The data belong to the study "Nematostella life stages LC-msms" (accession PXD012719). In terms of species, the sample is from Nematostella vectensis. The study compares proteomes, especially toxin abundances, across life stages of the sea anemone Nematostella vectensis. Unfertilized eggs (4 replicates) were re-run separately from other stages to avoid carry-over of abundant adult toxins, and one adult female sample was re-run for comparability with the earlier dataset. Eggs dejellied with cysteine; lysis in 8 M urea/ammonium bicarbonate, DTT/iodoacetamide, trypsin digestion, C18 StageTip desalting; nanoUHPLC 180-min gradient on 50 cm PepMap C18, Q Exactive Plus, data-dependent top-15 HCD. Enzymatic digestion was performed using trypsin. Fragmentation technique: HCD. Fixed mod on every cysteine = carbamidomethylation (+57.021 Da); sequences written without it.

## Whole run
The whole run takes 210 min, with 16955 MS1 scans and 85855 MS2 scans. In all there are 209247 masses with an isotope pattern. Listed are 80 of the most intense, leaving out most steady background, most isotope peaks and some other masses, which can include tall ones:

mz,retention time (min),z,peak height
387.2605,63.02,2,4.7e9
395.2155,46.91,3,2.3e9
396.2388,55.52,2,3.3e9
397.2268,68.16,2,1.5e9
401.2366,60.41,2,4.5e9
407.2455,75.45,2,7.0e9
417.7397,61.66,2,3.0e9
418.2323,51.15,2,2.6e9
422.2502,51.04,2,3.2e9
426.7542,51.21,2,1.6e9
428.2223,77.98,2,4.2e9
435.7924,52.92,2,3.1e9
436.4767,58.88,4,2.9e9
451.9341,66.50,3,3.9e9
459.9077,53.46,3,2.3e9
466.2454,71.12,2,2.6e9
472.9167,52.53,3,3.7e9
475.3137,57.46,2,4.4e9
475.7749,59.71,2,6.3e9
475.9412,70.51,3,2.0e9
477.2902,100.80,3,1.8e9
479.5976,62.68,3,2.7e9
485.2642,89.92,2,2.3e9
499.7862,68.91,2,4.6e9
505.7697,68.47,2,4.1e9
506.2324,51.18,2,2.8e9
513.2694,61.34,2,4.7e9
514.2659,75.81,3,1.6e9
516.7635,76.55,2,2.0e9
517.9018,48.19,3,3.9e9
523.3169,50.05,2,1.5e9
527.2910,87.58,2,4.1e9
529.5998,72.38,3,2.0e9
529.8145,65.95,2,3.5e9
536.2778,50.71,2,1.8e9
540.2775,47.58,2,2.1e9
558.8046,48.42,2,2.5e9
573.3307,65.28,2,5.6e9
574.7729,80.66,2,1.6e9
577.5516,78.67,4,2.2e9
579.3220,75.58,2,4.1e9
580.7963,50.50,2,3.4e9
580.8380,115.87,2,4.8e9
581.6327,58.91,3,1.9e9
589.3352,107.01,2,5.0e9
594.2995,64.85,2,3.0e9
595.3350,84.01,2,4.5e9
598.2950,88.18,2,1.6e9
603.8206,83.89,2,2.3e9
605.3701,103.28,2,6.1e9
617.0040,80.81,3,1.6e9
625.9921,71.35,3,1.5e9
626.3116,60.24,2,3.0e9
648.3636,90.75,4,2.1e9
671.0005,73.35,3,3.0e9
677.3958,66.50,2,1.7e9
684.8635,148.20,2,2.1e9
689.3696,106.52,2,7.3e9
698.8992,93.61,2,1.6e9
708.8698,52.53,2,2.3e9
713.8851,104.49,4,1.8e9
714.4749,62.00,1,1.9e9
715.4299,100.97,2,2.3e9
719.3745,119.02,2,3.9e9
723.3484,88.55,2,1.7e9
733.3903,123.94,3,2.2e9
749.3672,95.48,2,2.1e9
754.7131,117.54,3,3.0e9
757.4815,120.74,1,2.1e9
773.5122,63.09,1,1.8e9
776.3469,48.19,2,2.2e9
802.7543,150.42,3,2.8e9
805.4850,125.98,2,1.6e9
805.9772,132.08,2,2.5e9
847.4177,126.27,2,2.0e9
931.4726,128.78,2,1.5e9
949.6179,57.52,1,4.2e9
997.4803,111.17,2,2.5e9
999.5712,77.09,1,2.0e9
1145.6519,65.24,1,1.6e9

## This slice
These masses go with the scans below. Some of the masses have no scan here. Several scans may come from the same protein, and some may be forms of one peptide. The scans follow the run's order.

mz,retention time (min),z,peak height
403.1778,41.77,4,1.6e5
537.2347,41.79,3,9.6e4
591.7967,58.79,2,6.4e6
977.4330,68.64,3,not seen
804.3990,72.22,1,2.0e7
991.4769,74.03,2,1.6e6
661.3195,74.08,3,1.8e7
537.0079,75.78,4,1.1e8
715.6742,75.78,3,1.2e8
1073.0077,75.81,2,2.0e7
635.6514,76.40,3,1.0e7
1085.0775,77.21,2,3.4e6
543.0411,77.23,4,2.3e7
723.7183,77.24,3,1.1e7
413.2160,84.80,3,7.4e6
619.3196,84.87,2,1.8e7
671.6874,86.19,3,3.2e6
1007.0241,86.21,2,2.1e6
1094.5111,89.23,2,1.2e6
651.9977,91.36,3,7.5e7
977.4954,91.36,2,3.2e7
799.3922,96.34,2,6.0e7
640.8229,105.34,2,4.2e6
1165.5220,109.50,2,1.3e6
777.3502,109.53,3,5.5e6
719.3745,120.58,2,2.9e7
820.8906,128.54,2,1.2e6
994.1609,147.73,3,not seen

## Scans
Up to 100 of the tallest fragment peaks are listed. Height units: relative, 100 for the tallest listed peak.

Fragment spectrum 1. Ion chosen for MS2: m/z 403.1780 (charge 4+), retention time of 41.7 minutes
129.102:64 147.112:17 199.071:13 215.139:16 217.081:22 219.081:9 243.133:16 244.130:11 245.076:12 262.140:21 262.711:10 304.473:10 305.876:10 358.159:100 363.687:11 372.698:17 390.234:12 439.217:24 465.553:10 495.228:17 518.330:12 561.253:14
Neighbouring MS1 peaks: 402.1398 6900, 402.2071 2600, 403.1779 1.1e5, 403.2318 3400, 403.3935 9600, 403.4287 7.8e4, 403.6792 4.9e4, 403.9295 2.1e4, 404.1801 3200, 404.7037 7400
Candidate sequences:
  IEDMDEDEDKKDK - 0.99
Labelled peaks:
129.102  y1-H2O
147.112  y1
215.139  a2
217.081  int(ED-CO)
243.133  b2
244.130  y2-H2O
245.076  int(ED)
262.140  y2
358.159  b3
372.698  y6-H2O++
390.234  y3
439.217  y7++
495.228  y8-NH3++
518.330  y4
561.253  y9++

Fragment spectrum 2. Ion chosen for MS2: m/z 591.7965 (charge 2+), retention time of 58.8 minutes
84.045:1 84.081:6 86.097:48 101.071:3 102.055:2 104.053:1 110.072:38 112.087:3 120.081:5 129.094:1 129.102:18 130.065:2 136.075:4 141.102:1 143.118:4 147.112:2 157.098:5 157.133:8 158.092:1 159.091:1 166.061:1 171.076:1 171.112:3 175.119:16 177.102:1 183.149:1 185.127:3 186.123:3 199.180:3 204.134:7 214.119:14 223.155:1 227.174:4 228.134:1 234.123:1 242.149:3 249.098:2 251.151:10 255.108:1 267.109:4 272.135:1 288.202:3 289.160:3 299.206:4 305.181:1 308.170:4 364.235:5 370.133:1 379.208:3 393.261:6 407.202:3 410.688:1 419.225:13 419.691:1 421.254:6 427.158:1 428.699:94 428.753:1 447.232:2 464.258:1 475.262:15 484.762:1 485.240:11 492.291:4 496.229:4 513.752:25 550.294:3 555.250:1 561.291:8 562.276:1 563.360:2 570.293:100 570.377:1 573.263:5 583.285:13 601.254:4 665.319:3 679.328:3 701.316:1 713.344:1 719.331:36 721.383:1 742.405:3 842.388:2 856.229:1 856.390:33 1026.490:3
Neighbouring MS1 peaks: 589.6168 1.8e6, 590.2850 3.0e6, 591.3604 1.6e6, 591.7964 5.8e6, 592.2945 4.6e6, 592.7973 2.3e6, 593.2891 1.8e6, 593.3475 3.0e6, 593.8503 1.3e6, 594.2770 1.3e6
Candidate sequences:
  [Carbamyl]-LGIHEDSVNR - 0.85
  another sequence or form - 0.15
Labelled peaks:
84.045  Imm-E-H2O
86.097  Imm-L/I
102.055  Imm-E
110.072  Imm-H
112.087  Imm-R-NH3
129.102  a1
143.118  int(GI-CO)
157.098  b1
158.092  y1-NH3
171.112  int(GI)
175.119  y1
186.123  a2
214.119  b2
223.155  int(IH-CO)
249.098  int(HE-H2O)
251.151  int(IH)
267.109  int(HE)
272.135  y2-NH3
289.160  y2
299.206  a3
308.170  int(GIH)
419.691  y7-H2O++
428.699  y7++
464.258  b4
475.262  y4
485.240  y8++
496.229  b9-NH3++
513.752  y9++
573.263  y5-NH3
583.285  precursor-NH3++
701.316  y6-H2O
719.331  y6
856.390  y7
1026.490  y9

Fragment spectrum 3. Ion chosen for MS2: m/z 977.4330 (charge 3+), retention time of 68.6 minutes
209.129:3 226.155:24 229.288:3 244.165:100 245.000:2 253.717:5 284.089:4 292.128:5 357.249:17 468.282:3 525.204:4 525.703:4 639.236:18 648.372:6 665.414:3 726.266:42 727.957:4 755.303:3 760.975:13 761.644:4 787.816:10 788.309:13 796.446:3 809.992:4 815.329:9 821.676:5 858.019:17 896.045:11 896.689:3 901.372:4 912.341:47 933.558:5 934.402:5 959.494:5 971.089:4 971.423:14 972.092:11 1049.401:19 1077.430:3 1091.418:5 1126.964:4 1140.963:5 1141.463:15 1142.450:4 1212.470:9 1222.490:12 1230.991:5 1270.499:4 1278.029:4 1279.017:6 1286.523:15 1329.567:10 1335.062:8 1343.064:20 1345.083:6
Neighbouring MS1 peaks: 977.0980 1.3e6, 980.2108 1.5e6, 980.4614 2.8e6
Candidate sequences: unknown

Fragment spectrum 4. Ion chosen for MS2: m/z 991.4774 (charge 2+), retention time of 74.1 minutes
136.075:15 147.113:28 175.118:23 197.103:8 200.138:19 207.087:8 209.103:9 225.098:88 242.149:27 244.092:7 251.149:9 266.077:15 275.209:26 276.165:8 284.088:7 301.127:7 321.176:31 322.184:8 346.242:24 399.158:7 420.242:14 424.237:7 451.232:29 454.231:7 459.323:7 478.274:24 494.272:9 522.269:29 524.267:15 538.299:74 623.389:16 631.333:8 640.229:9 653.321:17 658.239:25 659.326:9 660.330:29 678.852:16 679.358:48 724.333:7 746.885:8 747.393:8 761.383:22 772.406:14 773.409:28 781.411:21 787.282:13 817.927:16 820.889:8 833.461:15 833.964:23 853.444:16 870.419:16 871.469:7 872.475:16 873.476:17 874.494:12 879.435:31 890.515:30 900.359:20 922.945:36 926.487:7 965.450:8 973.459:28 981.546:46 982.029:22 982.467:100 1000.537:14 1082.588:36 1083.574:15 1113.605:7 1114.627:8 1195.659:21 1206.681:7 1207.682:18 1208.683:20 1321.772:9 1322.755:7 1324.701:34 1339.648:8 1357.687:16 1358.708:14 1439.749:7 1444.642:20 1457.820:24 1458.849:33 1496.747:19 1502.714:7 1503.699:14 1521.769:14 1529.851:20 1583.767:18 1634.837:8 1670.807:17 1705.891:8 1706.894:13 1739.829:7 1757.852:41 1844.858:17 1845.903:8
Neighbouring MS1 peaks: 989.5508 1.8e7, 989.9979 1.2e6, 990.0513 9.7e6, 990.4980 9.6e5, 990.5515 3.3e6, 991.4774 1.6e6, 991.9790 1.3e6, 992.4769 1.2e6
Candidate sequences:
  HSSSSGDELTSLKDYVTR - 0.99
Labelled peaks:
136.075  Imm-Y
175.118  y1
197.103  a2
207.087  b2-H2O
225.098  b2
276.165  y2
399.158  b4
538.299  y4
640.229  b7-H2O
653.321  y5
658.239  b7
781.411  y6
787.282  b8
870.419  y16-H2O++
879.435  y16++
900.359  b9
922.945  y17++
981.546  y8
982.467  precursor-H2O++
1082.588  y9
1195.659  y10
1324.701  y11
1439.749  y12
1444.642  b14
1496.747  y13
1583.767  y14
1670.807  y15
1739.829  y16-H2O
1757.852  y16
1844.858  y17

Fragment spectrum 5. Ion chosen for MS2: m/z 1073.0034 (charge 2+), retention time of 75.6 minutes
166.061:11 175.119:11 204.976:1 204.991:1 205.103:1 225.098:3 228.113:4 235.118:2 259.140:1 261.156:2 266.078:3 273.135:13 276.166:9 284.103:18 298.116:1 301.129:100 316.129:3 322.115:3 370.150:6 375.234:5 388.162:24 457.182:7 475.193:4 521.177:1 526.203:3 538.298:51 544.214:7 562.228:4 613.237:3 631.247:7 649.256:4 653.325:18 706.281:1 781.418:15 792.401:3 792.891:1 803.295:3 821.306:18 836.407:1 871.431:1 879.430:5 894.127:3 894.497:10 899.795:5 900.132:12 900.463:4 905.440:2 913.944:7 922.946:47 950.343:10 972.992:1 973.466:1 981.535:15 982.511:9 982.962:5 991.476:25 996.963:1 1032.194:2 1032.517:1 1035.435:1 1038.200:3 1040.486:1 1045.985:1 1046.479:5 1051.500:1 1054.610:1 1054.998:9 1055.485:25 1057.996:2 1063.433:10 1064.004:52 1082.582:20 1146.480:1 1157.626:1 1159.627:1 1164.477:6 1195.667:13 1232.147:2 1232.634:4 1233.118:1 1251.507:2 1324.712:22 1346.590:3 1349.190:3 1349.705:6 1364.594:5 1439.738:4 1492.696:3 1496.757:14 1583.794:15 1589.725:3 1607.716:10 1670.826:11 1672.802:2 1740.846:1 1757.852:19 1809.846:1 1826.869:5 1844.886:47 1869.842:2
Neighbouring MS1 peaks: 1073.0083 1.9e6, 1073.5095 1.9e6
Compared with scan 4, the neutral mass is about 163.05 Da heavier. Recurring here: scan 4's y12, y13, y14, y15, y16, y16++, y17 and y17++. Shifted by that mass: that scan's b7 to 821.306 (b8 here), b8 to 950.343 (b9 here), b9 to 1063.433 (b10 here), b14 to 1607.716 (b15 here).
Candidate sequences:
  YHSSSSGDELTSLKDYVTR - 0.99
Labelled peaks:
175.119  y1
225.098  int(HS)
259.140  y2-NH3
273.135  a2
276.166  y2
301.129  b2
370.150  b3-H2O
375.234  y3
388.162  b3
457.182  b4-H2O
475.193  b4
538.298  y4
544.214  b5-H2O
562.228  b5
631.247  b6-H2O
649.256  b6
653.325  y5
706.281  b7
781.418  y6
792.401  y14++
803.295  b8-H2O
821.306  b8
879.430  y16++
894.497  y7
913.944  y17-H2O++
922.946  y17++
950.343  b9
981.535  y8
982.962  y18-NH3++
991.476  y18++
1035.435  a10
1063.433  b10
1064.004  precursor-H2O++
1082.582  y9
1164.477  b11
1195.667  y10
1251.507  b12
1324.712  y11
1346.590  b13-H2O
1364.594  b13
1439.738  y12
1492.696  b14
1496.757  y13
1583.794  y14
1607.716  b15
1670.826  y15
1757.852  y16
1826.869  y17-H2O
1844.886  y17
1869.842  b17

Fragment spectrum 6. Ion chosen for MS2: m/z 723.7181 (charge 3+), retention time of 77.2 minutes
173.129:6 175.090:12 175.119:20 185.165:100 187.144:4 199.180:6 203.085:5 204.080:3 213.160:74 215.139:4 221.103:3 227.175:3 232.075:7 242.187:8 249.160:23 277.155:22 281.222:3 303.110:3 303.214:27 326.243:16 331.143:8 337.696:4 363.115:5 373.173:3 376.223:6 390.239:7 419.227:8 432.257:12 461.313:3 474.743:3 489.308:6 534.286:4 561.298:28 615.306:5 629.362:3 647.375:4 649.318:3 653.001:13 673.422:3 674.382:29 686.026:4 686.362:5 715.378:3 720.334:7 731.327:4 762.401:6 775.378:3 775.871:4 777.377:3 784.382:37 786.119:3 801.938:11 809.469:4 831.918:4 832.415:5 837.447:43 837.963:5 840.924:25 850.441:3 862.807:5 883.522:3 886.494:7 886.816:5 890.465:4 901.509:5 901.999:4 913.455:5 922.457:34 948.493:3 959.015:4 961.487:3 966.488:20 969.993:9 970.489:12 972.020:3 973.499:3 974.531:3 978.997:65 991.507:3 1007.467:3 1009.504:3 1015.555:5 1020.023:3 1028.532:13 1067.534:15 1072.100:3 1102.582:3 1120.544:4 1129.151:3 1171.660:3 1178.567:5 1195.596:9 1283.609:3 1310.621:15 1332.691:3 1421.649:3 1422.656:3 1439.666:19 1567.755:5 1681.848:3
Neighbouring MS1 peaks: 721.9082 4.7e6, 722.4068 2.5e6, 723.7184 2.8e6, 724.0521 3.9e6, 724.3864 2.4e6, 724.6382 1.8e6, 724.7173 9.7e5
Candidate sequences:
  IVLYLKEDQTEYLEEKR - 0.99
Labelled peaks:
175.119  y1
185.165  a2
213.160  b2
242.187  int(LK)
249.160  int(LY-CO)
277.155  int(LY)
303.214  y2
326.243  b3
337.696  y5++
373.173  int(KED)
376.223  int(VLY)
390.239  int(LYL)
419.227  y6++
432.257  y3
461.313  a4
474.743  y7-H2O++
489.308  b4
561.298  y4
615.306  y14+++
653.001  y15+++
674.382  y5
686.026  y16+++
686.362  y16+++ iso1
720.334  y11++
775.378  y12-H2O++
775.871  y12-NH3++
784.382  y12++
831.918  y13-H2O++
832.415  y13-NH3++
837.447  y6
840.924  y13++
913.455  y14-H2O++
922.457  y14++
966.488  y7
969.993  y15-H2O++
970.489  y15-NH3++
978.997  y15++
1020.023  y16-NH3++
1028.532  y16++
1067.534  y8
1178.567  y9-NH3
1195.596  y9
1310.621  y10
1332.691  b11
1421.649  y11-H2O
1422.656  y11-H2O iso1
1439.666  y11
1567.755  y12

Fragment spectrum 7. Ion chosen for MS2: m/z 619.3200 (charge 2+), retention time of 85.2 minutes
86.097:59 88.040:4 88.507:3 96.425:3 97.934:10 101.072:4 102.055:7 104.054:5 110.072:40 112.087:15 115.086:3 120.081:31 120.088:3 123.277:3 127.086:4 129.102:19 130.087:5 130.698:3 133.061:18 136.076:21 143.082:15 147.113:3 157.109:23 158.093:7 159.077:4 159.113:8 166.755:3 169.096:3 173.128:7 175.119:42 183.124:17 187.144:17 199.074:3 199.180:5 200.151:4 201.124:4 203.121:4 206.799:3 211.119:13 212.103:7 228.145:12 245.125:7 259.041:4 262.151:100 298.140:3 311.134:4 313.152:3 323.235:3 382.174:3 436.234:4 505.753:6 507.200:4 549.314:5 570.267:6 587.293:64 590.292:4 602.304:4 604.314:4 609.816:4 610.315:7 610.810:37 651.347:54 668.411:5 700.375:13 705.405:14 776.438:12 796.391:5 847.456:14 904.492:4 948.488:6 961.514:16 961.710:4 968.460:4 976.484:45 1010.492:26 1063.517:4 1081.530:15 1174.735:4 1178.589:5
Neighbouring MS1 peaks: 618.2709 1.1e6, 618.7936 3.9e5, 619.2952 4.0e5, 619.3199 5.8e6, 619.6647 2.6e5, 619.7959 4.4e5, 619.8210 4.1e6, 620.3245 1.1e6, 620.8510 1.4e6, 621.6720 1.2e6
Candidate sequences:
  RAPFDLFESR - 0.99
Labelled peaks:
86.097  Imm-L/I
88.040  Imm-D
102.055  Imm-E
112.087  Imm-R-NH3
120.081  Imm-F
157.109  y1-H2O
158.093  y1-NH3
169.096  int(AP)
175.119  y1
200.151  a2
211.119  b2-NH3
228.145  b2
245.125  y2-NH3
262.151  y2
505.753  y8++
570.267  b5-NH3
587.293  b5
610.315  precursor-H2O++
610.810  precursor-NH3++
651.347  y5
700.375  b6
847.456  b7
948.488  a8
976.484  b8
1010.492  y8
1063.517  b9
1081.530  y9

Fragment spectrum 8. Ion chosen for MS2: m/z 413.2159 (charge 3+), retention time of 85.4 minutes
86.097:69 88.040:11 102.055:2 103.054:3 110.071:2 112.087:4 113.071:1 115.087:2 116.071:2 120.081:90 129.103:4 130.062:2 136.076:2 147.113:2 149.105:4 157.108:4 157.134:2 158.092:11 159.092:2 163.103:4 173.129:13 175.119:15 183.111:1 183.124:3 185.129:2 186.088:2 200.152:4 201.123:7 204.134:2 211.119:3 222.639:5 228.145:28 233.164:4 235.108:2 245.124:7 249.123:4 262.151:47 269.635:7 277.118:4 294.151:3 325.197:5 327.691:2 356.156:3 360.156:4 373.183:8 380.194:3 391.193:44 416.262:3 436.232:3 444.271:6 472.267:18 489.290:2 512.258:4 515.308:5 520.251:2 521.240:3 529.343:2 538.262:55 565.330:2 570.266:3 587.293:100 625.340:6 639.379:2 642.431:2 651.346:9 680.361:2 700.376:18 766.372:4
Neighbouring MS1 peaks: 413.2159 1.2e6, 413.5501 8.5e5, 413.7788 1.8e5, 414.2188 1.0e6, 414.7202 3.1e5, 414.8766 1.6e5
Same neutral mass as scan 7, in a different charge state and at about the same time. The peaks in common include scan 7's b2, b5, b6, y1, y2 and y5.
Candidate sequences:
  RAPFDLFESR - 0.99
Labelled peaks:
86.097  Imm-L/I
88.040  Imm-D
102.055  Imm-E
112.087  Imm-R-NH3
120.081  Imm-F
157.108  y1-H2O
158.092  y1-NH3
163.103  b3++
175.119  y1
200.152  a2
211.119  b2-NH3
228.145  b2
245.124  y2-NH3
249.123  int(FE-CO)
262.151  y2
269.635  y4++
277.118  int(FE)
294.151  b5++
325.197  b3
360.156  int(PFD)
373.183  y3-H2O
391.193  y3
444.271  a4
472.267  b4
520.251  y4-H2O
521.240  y4-NH3
538.262  y4
570.266  b5-NH3
587.293  b5
651.346  y5
700.376  b6
766.372  y6

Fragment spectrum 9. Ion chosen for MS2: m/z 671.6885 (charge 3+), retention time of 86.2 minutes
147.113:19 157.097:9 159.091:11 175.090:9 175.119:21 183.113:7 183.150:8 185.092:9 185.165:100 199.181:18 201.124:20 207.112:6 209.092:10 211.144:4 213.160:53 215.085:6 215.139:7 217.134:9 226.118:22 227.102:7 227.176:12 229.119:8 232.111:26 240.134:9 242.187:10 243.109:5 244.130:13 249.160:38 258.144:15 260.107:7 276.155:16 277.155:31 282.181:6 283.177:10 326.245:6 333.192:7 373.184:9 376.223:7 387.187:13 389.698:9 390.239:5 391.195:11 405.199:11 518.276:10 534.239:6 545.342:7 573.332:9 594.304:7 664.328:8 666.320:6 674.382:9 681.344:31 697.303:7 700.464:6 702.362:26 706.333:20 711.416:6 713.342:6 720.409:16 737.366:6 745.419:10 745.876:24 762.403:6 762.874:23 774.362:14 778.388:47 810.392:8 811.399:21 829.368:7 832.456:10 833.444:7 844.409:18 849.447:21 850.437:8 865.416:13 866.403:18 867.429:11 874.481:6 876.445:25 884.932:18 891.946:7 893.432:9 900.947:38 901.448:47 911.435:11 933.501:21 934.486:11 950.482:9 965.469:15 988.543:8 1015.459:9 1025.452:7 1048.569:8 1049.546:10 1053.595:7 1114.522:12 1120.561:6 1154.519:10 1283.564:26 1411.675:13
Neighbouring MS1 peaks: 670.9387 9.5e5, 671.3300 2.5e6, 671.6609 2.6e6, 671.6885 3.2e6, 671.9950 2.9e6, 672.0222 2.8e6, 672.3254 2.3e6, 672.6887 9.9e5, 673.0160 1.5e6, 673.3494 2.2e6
Compared with scan 6, the neutral mass is about 156.09 Da lighter. The peaks in common include scan 6's b2 and b3. Shifted by that mass: that scan's y4 to 405.199 (y3 here), y6 to 681.344 (y5 here), y7 to 810.392 (y6 here), y8 to 911.435 (y7 here), y10 to 1154.519 (y9 here).
Candidate sequences:
  IVLYLKEDQTEYLEEK - 0.99
Labelled peaks:
147.113  y1
185.165  a2
213.160  b2
258.144  y2-H2O
276.155  y2
326.245  b3
376.223  int(VLY)
387.187  y3-H2O
390.239  int(LYL)
405.199  y3
518.276  y4
681.344  y5
706.333  y11++
762.874  y12++
810.392  y6
844.409  y13++
891.946  y14-H2O++
893.432  y7-H2O
900.947  y14++
901.448  y14++ iso1
911.435  y7
950.482  y15++
1154.519  y9
1283.564  y10

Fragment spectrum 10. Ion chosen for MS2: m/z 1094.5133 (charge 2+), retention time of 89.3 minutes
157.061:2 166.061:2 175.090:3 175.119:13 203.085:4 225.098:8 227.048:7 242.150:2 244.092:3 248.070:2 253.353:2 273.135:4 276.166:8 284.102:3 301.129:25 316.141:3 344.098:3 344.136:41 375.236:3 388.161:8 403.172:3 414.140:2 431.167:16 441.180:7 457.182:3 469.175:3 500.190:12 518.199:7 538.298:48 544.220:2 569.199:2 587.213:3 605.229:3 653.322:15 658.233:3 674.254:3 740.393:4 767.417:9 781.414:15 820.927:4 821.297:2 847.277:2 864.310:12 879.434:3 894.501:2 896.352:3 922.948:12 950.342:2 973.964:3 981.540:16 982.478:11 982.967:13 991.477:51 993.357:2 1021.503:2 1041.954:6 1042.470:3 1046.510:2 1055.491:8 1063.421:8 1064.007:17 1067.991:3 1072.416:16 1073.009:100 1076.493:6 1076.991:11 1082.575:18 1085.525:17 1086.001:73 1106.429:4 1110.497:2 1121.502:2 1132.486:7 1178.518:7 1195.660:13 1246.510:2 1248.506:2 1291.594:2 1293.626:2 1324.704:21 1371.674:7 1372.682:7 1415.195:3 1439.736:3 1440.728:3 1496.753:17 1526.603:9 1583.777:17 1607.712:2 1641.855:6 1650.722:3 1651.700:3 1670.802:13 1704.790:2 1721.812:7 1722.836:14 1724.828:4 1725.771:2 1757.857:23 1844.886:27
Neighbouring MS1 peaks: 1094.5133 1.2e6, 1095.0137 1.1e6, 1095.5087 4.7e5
Relative to scan 5, this peptide measures about 43.02 Da heavier. The peaks in common include scan 5's y13, y14, y15, y16, y16++, y17, y17++ and y18++. Moved by the same mass: that scan's b8 to 864.310, b9 to 993.357, b10 to 1106.429, b15 to 1650.722.
Candidate sequences:
  [Carbamyl]-YHSSSSGDELTSLKDYVTR - 0.90
Labelled peaks:
175.119  y1
225.098  int(HS)
276.166  y2
316.141  a2
344.136  b2
375.236  y3
403.172  a3
431.167  b3
500.190  b4-H2O
518.199  b4
538.298  y4
587.213  b5-H2O
605.229  b5
653.322  y5
674.254  b6-H2O
781.414  y6
864.310  b8
879.434  y16++
894.501  y7
922.948  y17++
981.540  y8
982.478  y18-H2O++
982.967  y18-NH3++
991.477  y18++
993.357  b9
1082.575  y9
1085.525  precursor-H2O++
1086.001  precursor-NH3++
1106.429  b10
1195.660  y10
1324.704  y11
1439.736  y12
1440.728  y12 iso1
1496.753  y13
1583.777  y14
1650.722  b15
1670.802  y15
1757.857  y16
1844.886  y17

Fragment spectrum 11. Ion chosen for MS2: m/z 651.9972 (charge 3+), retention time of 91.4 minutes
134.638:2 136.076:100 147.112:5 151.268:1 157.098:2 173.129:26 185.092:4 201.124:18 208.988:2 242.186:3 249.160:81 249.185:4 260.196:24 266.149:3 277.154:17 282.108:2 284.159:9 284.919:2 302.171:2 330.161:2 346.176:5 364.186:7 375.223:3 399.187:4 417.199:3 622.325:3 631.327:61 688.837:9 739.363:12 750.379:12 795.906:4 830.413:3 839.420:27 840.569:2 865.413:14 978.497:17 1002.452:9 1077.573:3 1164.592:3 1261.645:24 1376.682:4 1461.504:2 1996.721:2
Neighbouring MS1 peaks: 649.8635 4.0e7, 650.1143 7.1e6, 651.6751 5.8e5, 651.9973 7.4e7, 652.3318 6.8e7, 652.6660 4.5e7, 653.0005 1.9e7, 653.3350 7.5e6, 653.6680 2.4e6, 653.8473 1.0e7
Candidate sequences:
  YLSLTDPSVLDSCKDLK - 0.99
Labelled peaks:
136.076  Imm-Y
147.112  y1
157.098  int(PS-CO)
173.129  int(LS-CO)
185.092  int(PS)
201.124  int(LS)
242.186  y2-H2O
249.160  a2
260.196  y2
266.149  int(PSV-H2O)
277.154  b2
284.159  int(PSV)
302.171  int(SLT)
346.176  b3-H2O
364.186  b3
375.223  y3
399.187  int(DPSV)
417.199  int(SLTD)
622.325  y11-H2O++
631.327  y11++
688.837  y12++
739.363  y13++
750.379  y6
795.906  y14++
830.413  y15-H2O++
839.420  y15++
865.413  y7
978.497  y8
1164.592  y10
1261.645  y11
1376.682  y12

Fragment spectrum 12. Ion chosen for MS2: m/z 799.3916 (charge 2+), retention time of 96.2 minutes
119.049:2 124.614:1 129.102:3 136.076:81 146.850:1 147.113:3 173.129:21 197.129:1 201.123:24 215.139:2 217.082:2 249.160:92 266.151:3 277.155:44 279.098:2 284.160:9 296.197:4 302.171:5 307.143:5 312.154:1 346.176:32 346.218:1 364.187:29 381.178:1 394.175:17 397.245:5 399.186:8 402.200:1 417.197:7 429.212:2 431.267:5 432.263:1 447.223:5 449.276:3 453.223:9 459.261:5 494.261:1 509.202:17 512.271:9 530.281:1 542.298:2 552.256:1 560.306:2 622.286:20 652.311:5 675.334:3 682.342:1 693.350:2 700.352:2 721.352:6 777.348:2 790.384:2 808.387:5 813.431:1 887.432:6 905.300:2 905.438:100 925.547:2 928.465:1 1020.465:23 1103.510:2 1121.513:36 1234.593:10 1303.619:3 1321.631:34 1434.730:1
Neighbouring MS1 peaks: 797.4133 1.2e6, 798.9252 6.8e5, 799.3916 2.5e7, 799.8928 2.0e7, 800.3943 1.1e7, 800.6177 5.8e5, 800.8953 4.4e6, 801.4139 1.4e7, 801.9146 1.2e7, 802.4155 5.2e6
Against scan 11, the neutral mass is about 356.20 Da lighter. Shared peaks include that scan's b2, b3 and y1. Shifted by that mass: scan 11's y6 to 394.175 (y3 here), y7 to 509.202 (y4 here), y8 to 622.286 (y5 here), y10 to 808.387 (y7 here), y11 to 905.438 (y8 here).
Candidate sequences:
  YLSLTDPSVLDSCK - 0.99
Labelled peaks:
129.102  y1-H2O
136.076  Imm-Y
147.113  y1
173.129  int(LS-CO)
197.129  int(LT-H2O)
201.123  int(LS)
215.139  int(LT)
217.082  int(TD)
249.160  a2
266.151  int(PSV-H2O)
277.155  b2
284.160  int(PSV)
302.171  int(SLT)
307.143  y2
346.176  b3-H2O
364.187  b3
394.175  y3
397.245  int(PSVL)
399.186  int(DPSV)
417.197  int(SLTD)
453.223  y8++
459.261  b4-H2O
509.202  y4
512.271  int(PSVLD)
552.256  y10-H2O++
560.306  b5-H2O
622.286  y5
652.311  y12-H2O++
675.334  b6-H2O
693.350  b6
721.352  y6
808.387  y7
887.432  y8-H2O
905.438  y8
1020.465  y9
1103.510  y10-H2O
1121.513  y10
1234.593  y11
1303.619  y12-H2O
1321.631  y12

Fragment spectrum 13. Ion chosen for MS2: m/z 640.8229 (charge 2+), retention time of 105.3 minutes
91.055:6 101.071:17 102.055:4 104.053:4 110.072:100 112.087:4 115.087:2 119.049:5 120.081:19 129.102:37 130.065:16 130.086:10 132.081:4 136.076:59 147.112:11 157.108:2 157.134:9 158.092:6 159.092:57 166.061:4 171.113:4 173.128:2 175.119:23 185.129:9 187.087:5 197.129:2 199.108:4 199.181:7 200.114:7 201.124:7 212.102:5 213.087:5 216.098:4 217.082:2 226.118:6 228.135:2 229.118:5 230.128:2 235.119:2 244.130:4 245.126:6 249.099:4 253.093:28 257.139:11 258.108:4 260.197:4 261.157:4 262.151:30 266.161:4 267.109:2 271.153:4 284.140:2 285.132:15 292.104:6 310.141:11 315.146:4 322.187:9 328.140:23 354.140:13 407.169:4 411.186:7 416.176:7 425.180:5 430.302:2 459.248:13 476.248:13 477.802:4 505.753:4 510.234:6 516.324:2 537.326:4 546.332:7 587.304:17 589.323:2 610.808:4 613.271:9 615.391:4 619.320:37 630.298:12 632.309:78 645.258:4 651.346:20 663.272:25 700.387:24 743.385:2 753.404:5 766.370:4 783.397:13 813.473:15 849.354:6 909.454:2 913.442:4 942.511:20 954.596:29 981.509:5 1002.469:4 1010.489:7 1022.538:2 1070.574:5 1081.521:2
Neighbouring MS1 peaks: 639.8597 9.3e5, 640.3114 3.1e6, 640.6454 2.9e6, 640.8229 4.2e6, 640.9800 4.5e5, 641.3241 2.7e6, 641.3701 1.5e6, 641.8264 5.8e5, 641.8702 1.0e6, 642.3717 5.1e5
Against scan 8, this peptide measures about 43.01 Da heavier. Shared peaks include that scan's y1, y2, y5 and y6. Moved by the same mass: scan 8's b2 to 271.153, b5 to 630.298, b6 to 743.385.
Candidate sequences:
  [Carbamyl]-RAPFDLFESR - 0.85
  another sequence or form - 0.15
Labelled peaks:
102.055  Imm-E
112.087  Imm-R-NH3
120.081  Imm-F
157.108  y1-H2O
158.092  y1-NH3
175.119  y1
200.114  b1
245.126  y2-NH3
262.151  y2
271.153  b2
505.753  y8++
613.271  b5-NH3
630.298  b5
632.309  precursor-NH3++
651.346  y5
743.385  b6
766.370  y6
913.442  y7
1002.469  b8-NH3
1010.489  y8
1081.521  y9

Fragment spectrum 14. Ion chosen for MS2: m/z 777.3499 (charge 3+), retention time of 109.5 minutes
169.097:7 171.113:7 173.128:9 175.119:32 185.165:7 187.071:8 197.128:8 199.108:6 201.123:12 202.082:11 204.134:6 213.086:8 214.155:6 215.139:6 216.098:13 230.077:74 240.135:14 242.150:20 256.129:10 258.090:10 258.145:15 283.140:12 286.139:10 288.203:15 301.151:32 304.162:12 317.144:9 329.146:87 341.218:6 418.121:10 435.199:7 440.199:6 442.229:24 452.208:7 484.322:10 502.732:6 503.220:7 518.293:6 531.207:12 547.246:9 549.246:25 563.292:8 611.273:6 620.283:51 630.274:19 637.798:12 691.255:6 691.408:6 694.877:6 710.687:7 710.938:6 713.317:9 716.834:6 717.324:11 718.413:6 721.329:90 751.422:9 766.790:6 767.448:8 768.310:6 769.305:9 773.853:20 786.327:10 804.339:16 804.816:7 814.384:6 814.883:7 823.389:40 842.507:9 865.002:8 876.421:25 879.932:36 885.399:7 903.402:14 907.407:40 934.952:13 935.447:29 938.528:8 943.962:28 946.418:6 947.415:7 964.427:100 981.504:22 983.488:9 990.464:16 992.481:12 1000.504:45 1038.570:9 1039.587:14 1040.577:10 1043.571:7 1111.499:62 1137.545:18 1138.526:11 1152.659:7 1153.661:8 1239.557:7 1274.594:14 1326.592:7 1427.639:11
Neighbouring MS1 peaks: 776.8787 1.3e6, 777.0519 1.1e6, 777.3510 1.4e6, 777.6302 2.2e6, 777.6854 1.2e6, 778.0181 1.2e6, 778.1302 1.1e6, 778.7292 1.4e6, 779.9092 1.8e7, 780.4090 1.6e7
Candidate sequences:
  VSSPCCIVTSQFGWTANMER - 0.99
Labelled peaks:
169.097  b2-H2O
175.119  y1
256.129  b3-H2O
304.162  y2
317.144  int(TSQ)
418.121  int(PCC)
435.199  y3
531.207  int(PCCI)
547.246  y9-H2O++
549.246  y4
611.273  y10-H2O++
620.283  y5
630.274  int(PCCIV)
691.255  b6
721.329  y6
786.327  b7-H2O
804.339  b7
885.399  b8-H2O
903.402  b8
907.407  y7
946.418  y8-H2O
947.415  y8-H2O iso1
964.427  y8
1111.499  y9
1239.557  y10
1326.592  y11
1427.639  y12

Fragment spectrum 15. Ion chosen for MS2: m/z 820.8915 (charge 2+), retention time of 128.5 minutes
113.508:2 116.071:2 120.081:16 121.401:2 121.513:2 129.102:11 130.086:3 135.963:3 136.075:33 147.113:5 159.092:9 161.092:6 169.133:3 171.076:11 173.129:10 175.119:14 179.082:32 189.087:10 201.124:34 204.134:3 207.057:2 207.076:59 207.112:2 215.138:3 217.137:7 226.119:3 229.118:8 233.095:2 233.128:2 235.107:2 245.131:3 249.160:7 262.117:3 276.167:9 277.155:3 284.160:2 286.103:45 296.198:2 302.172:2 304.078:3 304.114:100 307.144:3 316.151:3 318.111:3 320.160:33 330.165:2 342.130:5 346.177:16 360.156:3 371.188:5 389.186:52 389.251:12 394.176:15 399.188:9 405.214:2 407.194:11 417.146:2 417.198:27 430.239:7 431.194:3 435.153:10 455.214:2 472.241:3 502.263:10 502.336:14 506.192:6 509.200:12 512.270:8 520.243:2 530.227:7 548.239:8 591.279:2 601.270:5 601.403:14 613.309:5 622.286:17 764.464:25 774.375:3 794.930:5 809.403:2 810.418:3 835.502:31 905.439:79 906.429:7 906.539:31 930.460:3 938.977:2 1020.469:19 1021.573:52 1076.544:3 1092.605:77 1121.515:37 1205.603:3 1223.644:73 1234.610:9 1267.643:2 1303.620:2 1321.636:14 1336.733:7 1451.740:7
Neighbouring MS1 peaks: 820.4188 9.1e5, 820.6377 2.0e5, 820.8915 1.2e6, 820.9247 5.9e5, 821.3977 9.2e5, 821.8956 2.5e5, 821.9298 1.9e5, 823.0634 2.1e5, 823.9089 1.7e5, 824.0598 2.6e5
Compared with scan 12, this peptide measures about 43.00 Da heavier. Shared peaks include that scan's y3, y4, y5, y8, y9, y10, y11 and y12. Moved by the same mass: scan 12's b2 to 320.160, b3 to 407.194.
Candidate sequences:
  [Carbamyl]-YLSLTDPSVLDSCK - 0.90
Labelled peaks:
129.102  y1-H2O
130.086  y1-NH3
136.075  Imm-Y
147.113  y1
179.082  a1
207.076  b1
284.160  int(PSV)
302.172  int(SLT)
307.144  y2
316.151  int(LDS)
320.160  b2
330.165  int(LTD)
389.186  b3-H2O
394.176  y3
399.188  int(DPSV)
407.194  b3
417.198  int(SLTD)
502.263  b4-H2O
509.200  y4
512.270  int(PSVLD)
622.286  y5
905.439  y8
1020.469  y9
1121.515  y10
1234.610  y11
1303.620  y12-H2O
1321.636  y12

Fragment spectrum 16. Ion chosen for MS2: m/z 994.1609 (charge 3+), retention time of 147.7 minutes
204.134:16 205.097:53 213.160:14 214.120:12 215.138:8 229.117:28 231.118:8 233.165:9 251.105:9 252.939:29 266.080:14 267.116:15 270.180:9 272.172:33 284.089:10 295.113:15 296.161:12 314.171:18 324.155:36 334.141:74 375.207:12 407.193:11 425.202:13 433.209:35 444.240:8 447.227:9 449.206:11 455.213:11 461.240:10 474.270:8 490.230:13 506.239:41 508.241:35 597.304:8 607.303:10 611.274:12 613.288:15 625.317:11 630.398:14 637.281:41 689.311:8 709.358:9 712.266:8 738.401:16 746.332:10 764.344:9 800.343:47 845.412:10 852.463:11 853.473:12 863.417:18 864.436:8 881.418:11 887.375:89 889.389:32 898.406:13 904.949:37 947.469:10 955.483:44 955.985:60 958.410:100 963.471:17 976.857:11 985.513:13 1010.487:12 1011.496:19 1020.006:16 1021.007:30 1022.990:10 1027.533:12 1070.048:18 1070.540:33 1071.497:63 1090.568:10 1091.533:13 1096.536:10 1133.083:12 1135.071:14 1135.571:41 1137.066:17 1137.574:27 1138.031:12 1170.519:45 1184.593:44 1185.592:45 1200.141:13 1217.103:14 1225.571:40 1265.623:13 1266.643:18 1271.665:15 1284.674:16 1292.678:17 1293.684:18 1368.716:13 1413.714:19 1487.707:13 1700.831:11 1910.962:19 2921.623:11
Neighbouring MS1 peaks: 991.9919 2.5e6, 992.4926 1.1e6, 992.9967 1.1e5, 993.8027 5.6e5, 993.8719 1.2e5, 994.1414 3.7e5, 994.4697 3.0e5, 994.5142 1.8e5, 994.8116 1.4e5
Candidate sequences:
  GFEVLYMVEPIDEYAIQQLKEYDGK picked at isotope +3 - 0.90
Labelled peaks:
204.134  y2
205.097  b2
334.141  b3
433.209  b4
611.274  y5
709.358  b6
955.483  y16++
955.985  y16++ iso1
963.471  y8-NH3
1011.496  y17-NH3++
1020.006  y17++
1090.568  y9-H2O
1091.533  y9-NH3
1135.071  y19++
1135.571  y19++ iso1
1292.678  y11
1293.684  y11 iso1

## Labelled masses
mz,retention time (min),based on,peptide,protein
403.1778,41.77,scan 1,IEDMDEDEDKKDK,Histidine kinase/HSP90-like ATPase domain-containing protein (A7RJ66)
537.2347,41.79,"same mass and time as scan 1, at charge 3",IEDMDEDEDKKDK,Histidine kinase/HSP90-like ATPase domain-containing protein (A7RJ66)
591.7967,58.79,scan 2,[Carbamyl]-LGIHEDSVNR,Histidine kinase/HSP90-like ATPase domain-containing protein (A7RJ66)
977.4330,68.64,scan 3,unassigned,-
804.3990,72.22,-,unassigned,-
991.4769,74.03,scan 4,HSSSSGDELTSLKDYVTR,Histidine kinase/HSP90-like ATPase domain-containing protein (A7RJ66)
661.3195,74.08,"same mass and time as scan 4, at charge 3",HSSSSGDELTSLKDYVTR,Histidine kinase/HSP90-like ATPase domain-containing protein (A7RJ66)
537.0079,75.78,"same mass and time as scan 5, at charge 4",YHSSSSGDELTSLKDYVTR,Histidine kinase/HSP90-like ATPase domain-containing protein (A7RJ66)
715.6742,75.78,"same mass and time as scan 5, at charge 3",YHSSSSGDELTSLKDYVTR,Histidine kinase/HSP90-like ATPase domain-containing protein (A7RJ66)
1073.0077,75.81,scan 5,YHSSSSGDELTSLKDYVTR,Histidine kinase/HSP90-like ATPase domain-containing protein (A7RJ66)
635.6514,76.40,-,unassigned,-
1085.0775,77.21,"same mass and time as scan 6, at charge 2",IVLYLKEDQTEYLEEKR,Histidine kinase/HSP90-like ATPase domain-containing protein (A7RJ66)
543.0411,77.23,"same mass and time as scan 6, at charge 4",IVLYLKEDQTEYLEEKR,Histidine kinase/HSP90-like ATPase domain-containing protein (A7RJ66)
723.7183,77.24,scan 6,IVLYLKEDQTEYLEEKR,Histidine kinase/HSP90-like ATPase domain-containing protein (A7RJ66)
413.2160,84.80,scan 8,RAPFDLFESR,Histidine kinase/HSP90-like ATPase domain-containing protein (A7RJ66)
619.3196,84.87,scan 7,RAPFDLFESR,Histidine kinase/HSP90-like ATPase domain-containing protein (A7RJ66)
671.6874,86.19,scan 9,IVLYLKEDQTEYLEEK,Histidine kinase/HSP90-like ATPase domain-containing protein (A7RJ66)
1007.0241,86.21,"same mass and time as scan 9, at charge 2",IVLYLKEDQTEYLEEK,Histidine kinase/HSP90-like ATPase domain-containing protein (A7RJ66)
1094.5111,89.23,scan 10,[Carbamyl]-YHSSSSGDELTSLKDYVTR,Histidine kinase/HSP90-like ATPase domain-containing protein (A7RJ66)
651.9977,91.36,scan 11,YLSLTDPSVLDSCKDLK,Histidine kinase/HSP90-like ATPase domain-containing protein (A7RJ66)
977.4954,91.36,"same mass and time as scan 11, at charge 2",YLSLTDPSVLDSCKDLK,Histidine kinase/HSP90-like ATPase domain-containing protein (A7RJ66)
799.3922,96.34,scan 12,YLSLTDPSVLDSCK,Histidine kinase/HSP90-like ATPase domain-containing protein (A7RJ66)
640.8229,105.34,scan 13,[Carbamyl]-RAPFDLFESR,Histidine kinase/HSP90-like ATPase domain-containing protein (A7RJ66)
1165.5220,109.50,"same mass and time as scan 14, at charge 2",VSSPCCIVTSQFGWTANMER,Histidine kinase/HSP90-like ATPase domain-containing protein (A7RJ66)
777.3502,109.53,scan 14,VSSPCCIVTSQFGWTANMER,Histidine kinase/HSP90-like ATPase domain-containing protein (A7RJ66)
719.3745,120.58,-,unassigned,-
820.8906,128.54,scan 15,[Carbamyl]-YLSLTDPSVLDSCK,Histidine kinase/HSP90-like ATPase domain-containing protein (A7RJ66)
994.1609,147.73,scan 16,GFEVLYMVEPIDEYAIQQLKEYDGK picked at isotope +3,Histidine kinase/HSP90-like ATPase domain-containing protein (A7RJ66)

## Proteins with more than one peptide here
- Scans 1, 2, 4, 5, 6, 7, 8, 9, 10, 11, 12, 13, 14, 15 and 16: 11 peptides of Histidine kinase/HSP90-like ATPase domain-containing protein (NEMVEDRAFT_v1g178640, A7RJ66). These scans cover residues 60-76, 185-201, 256-268, 340-349, 441-450, 459-477, 509-533 and 587-606 of its 727 residues.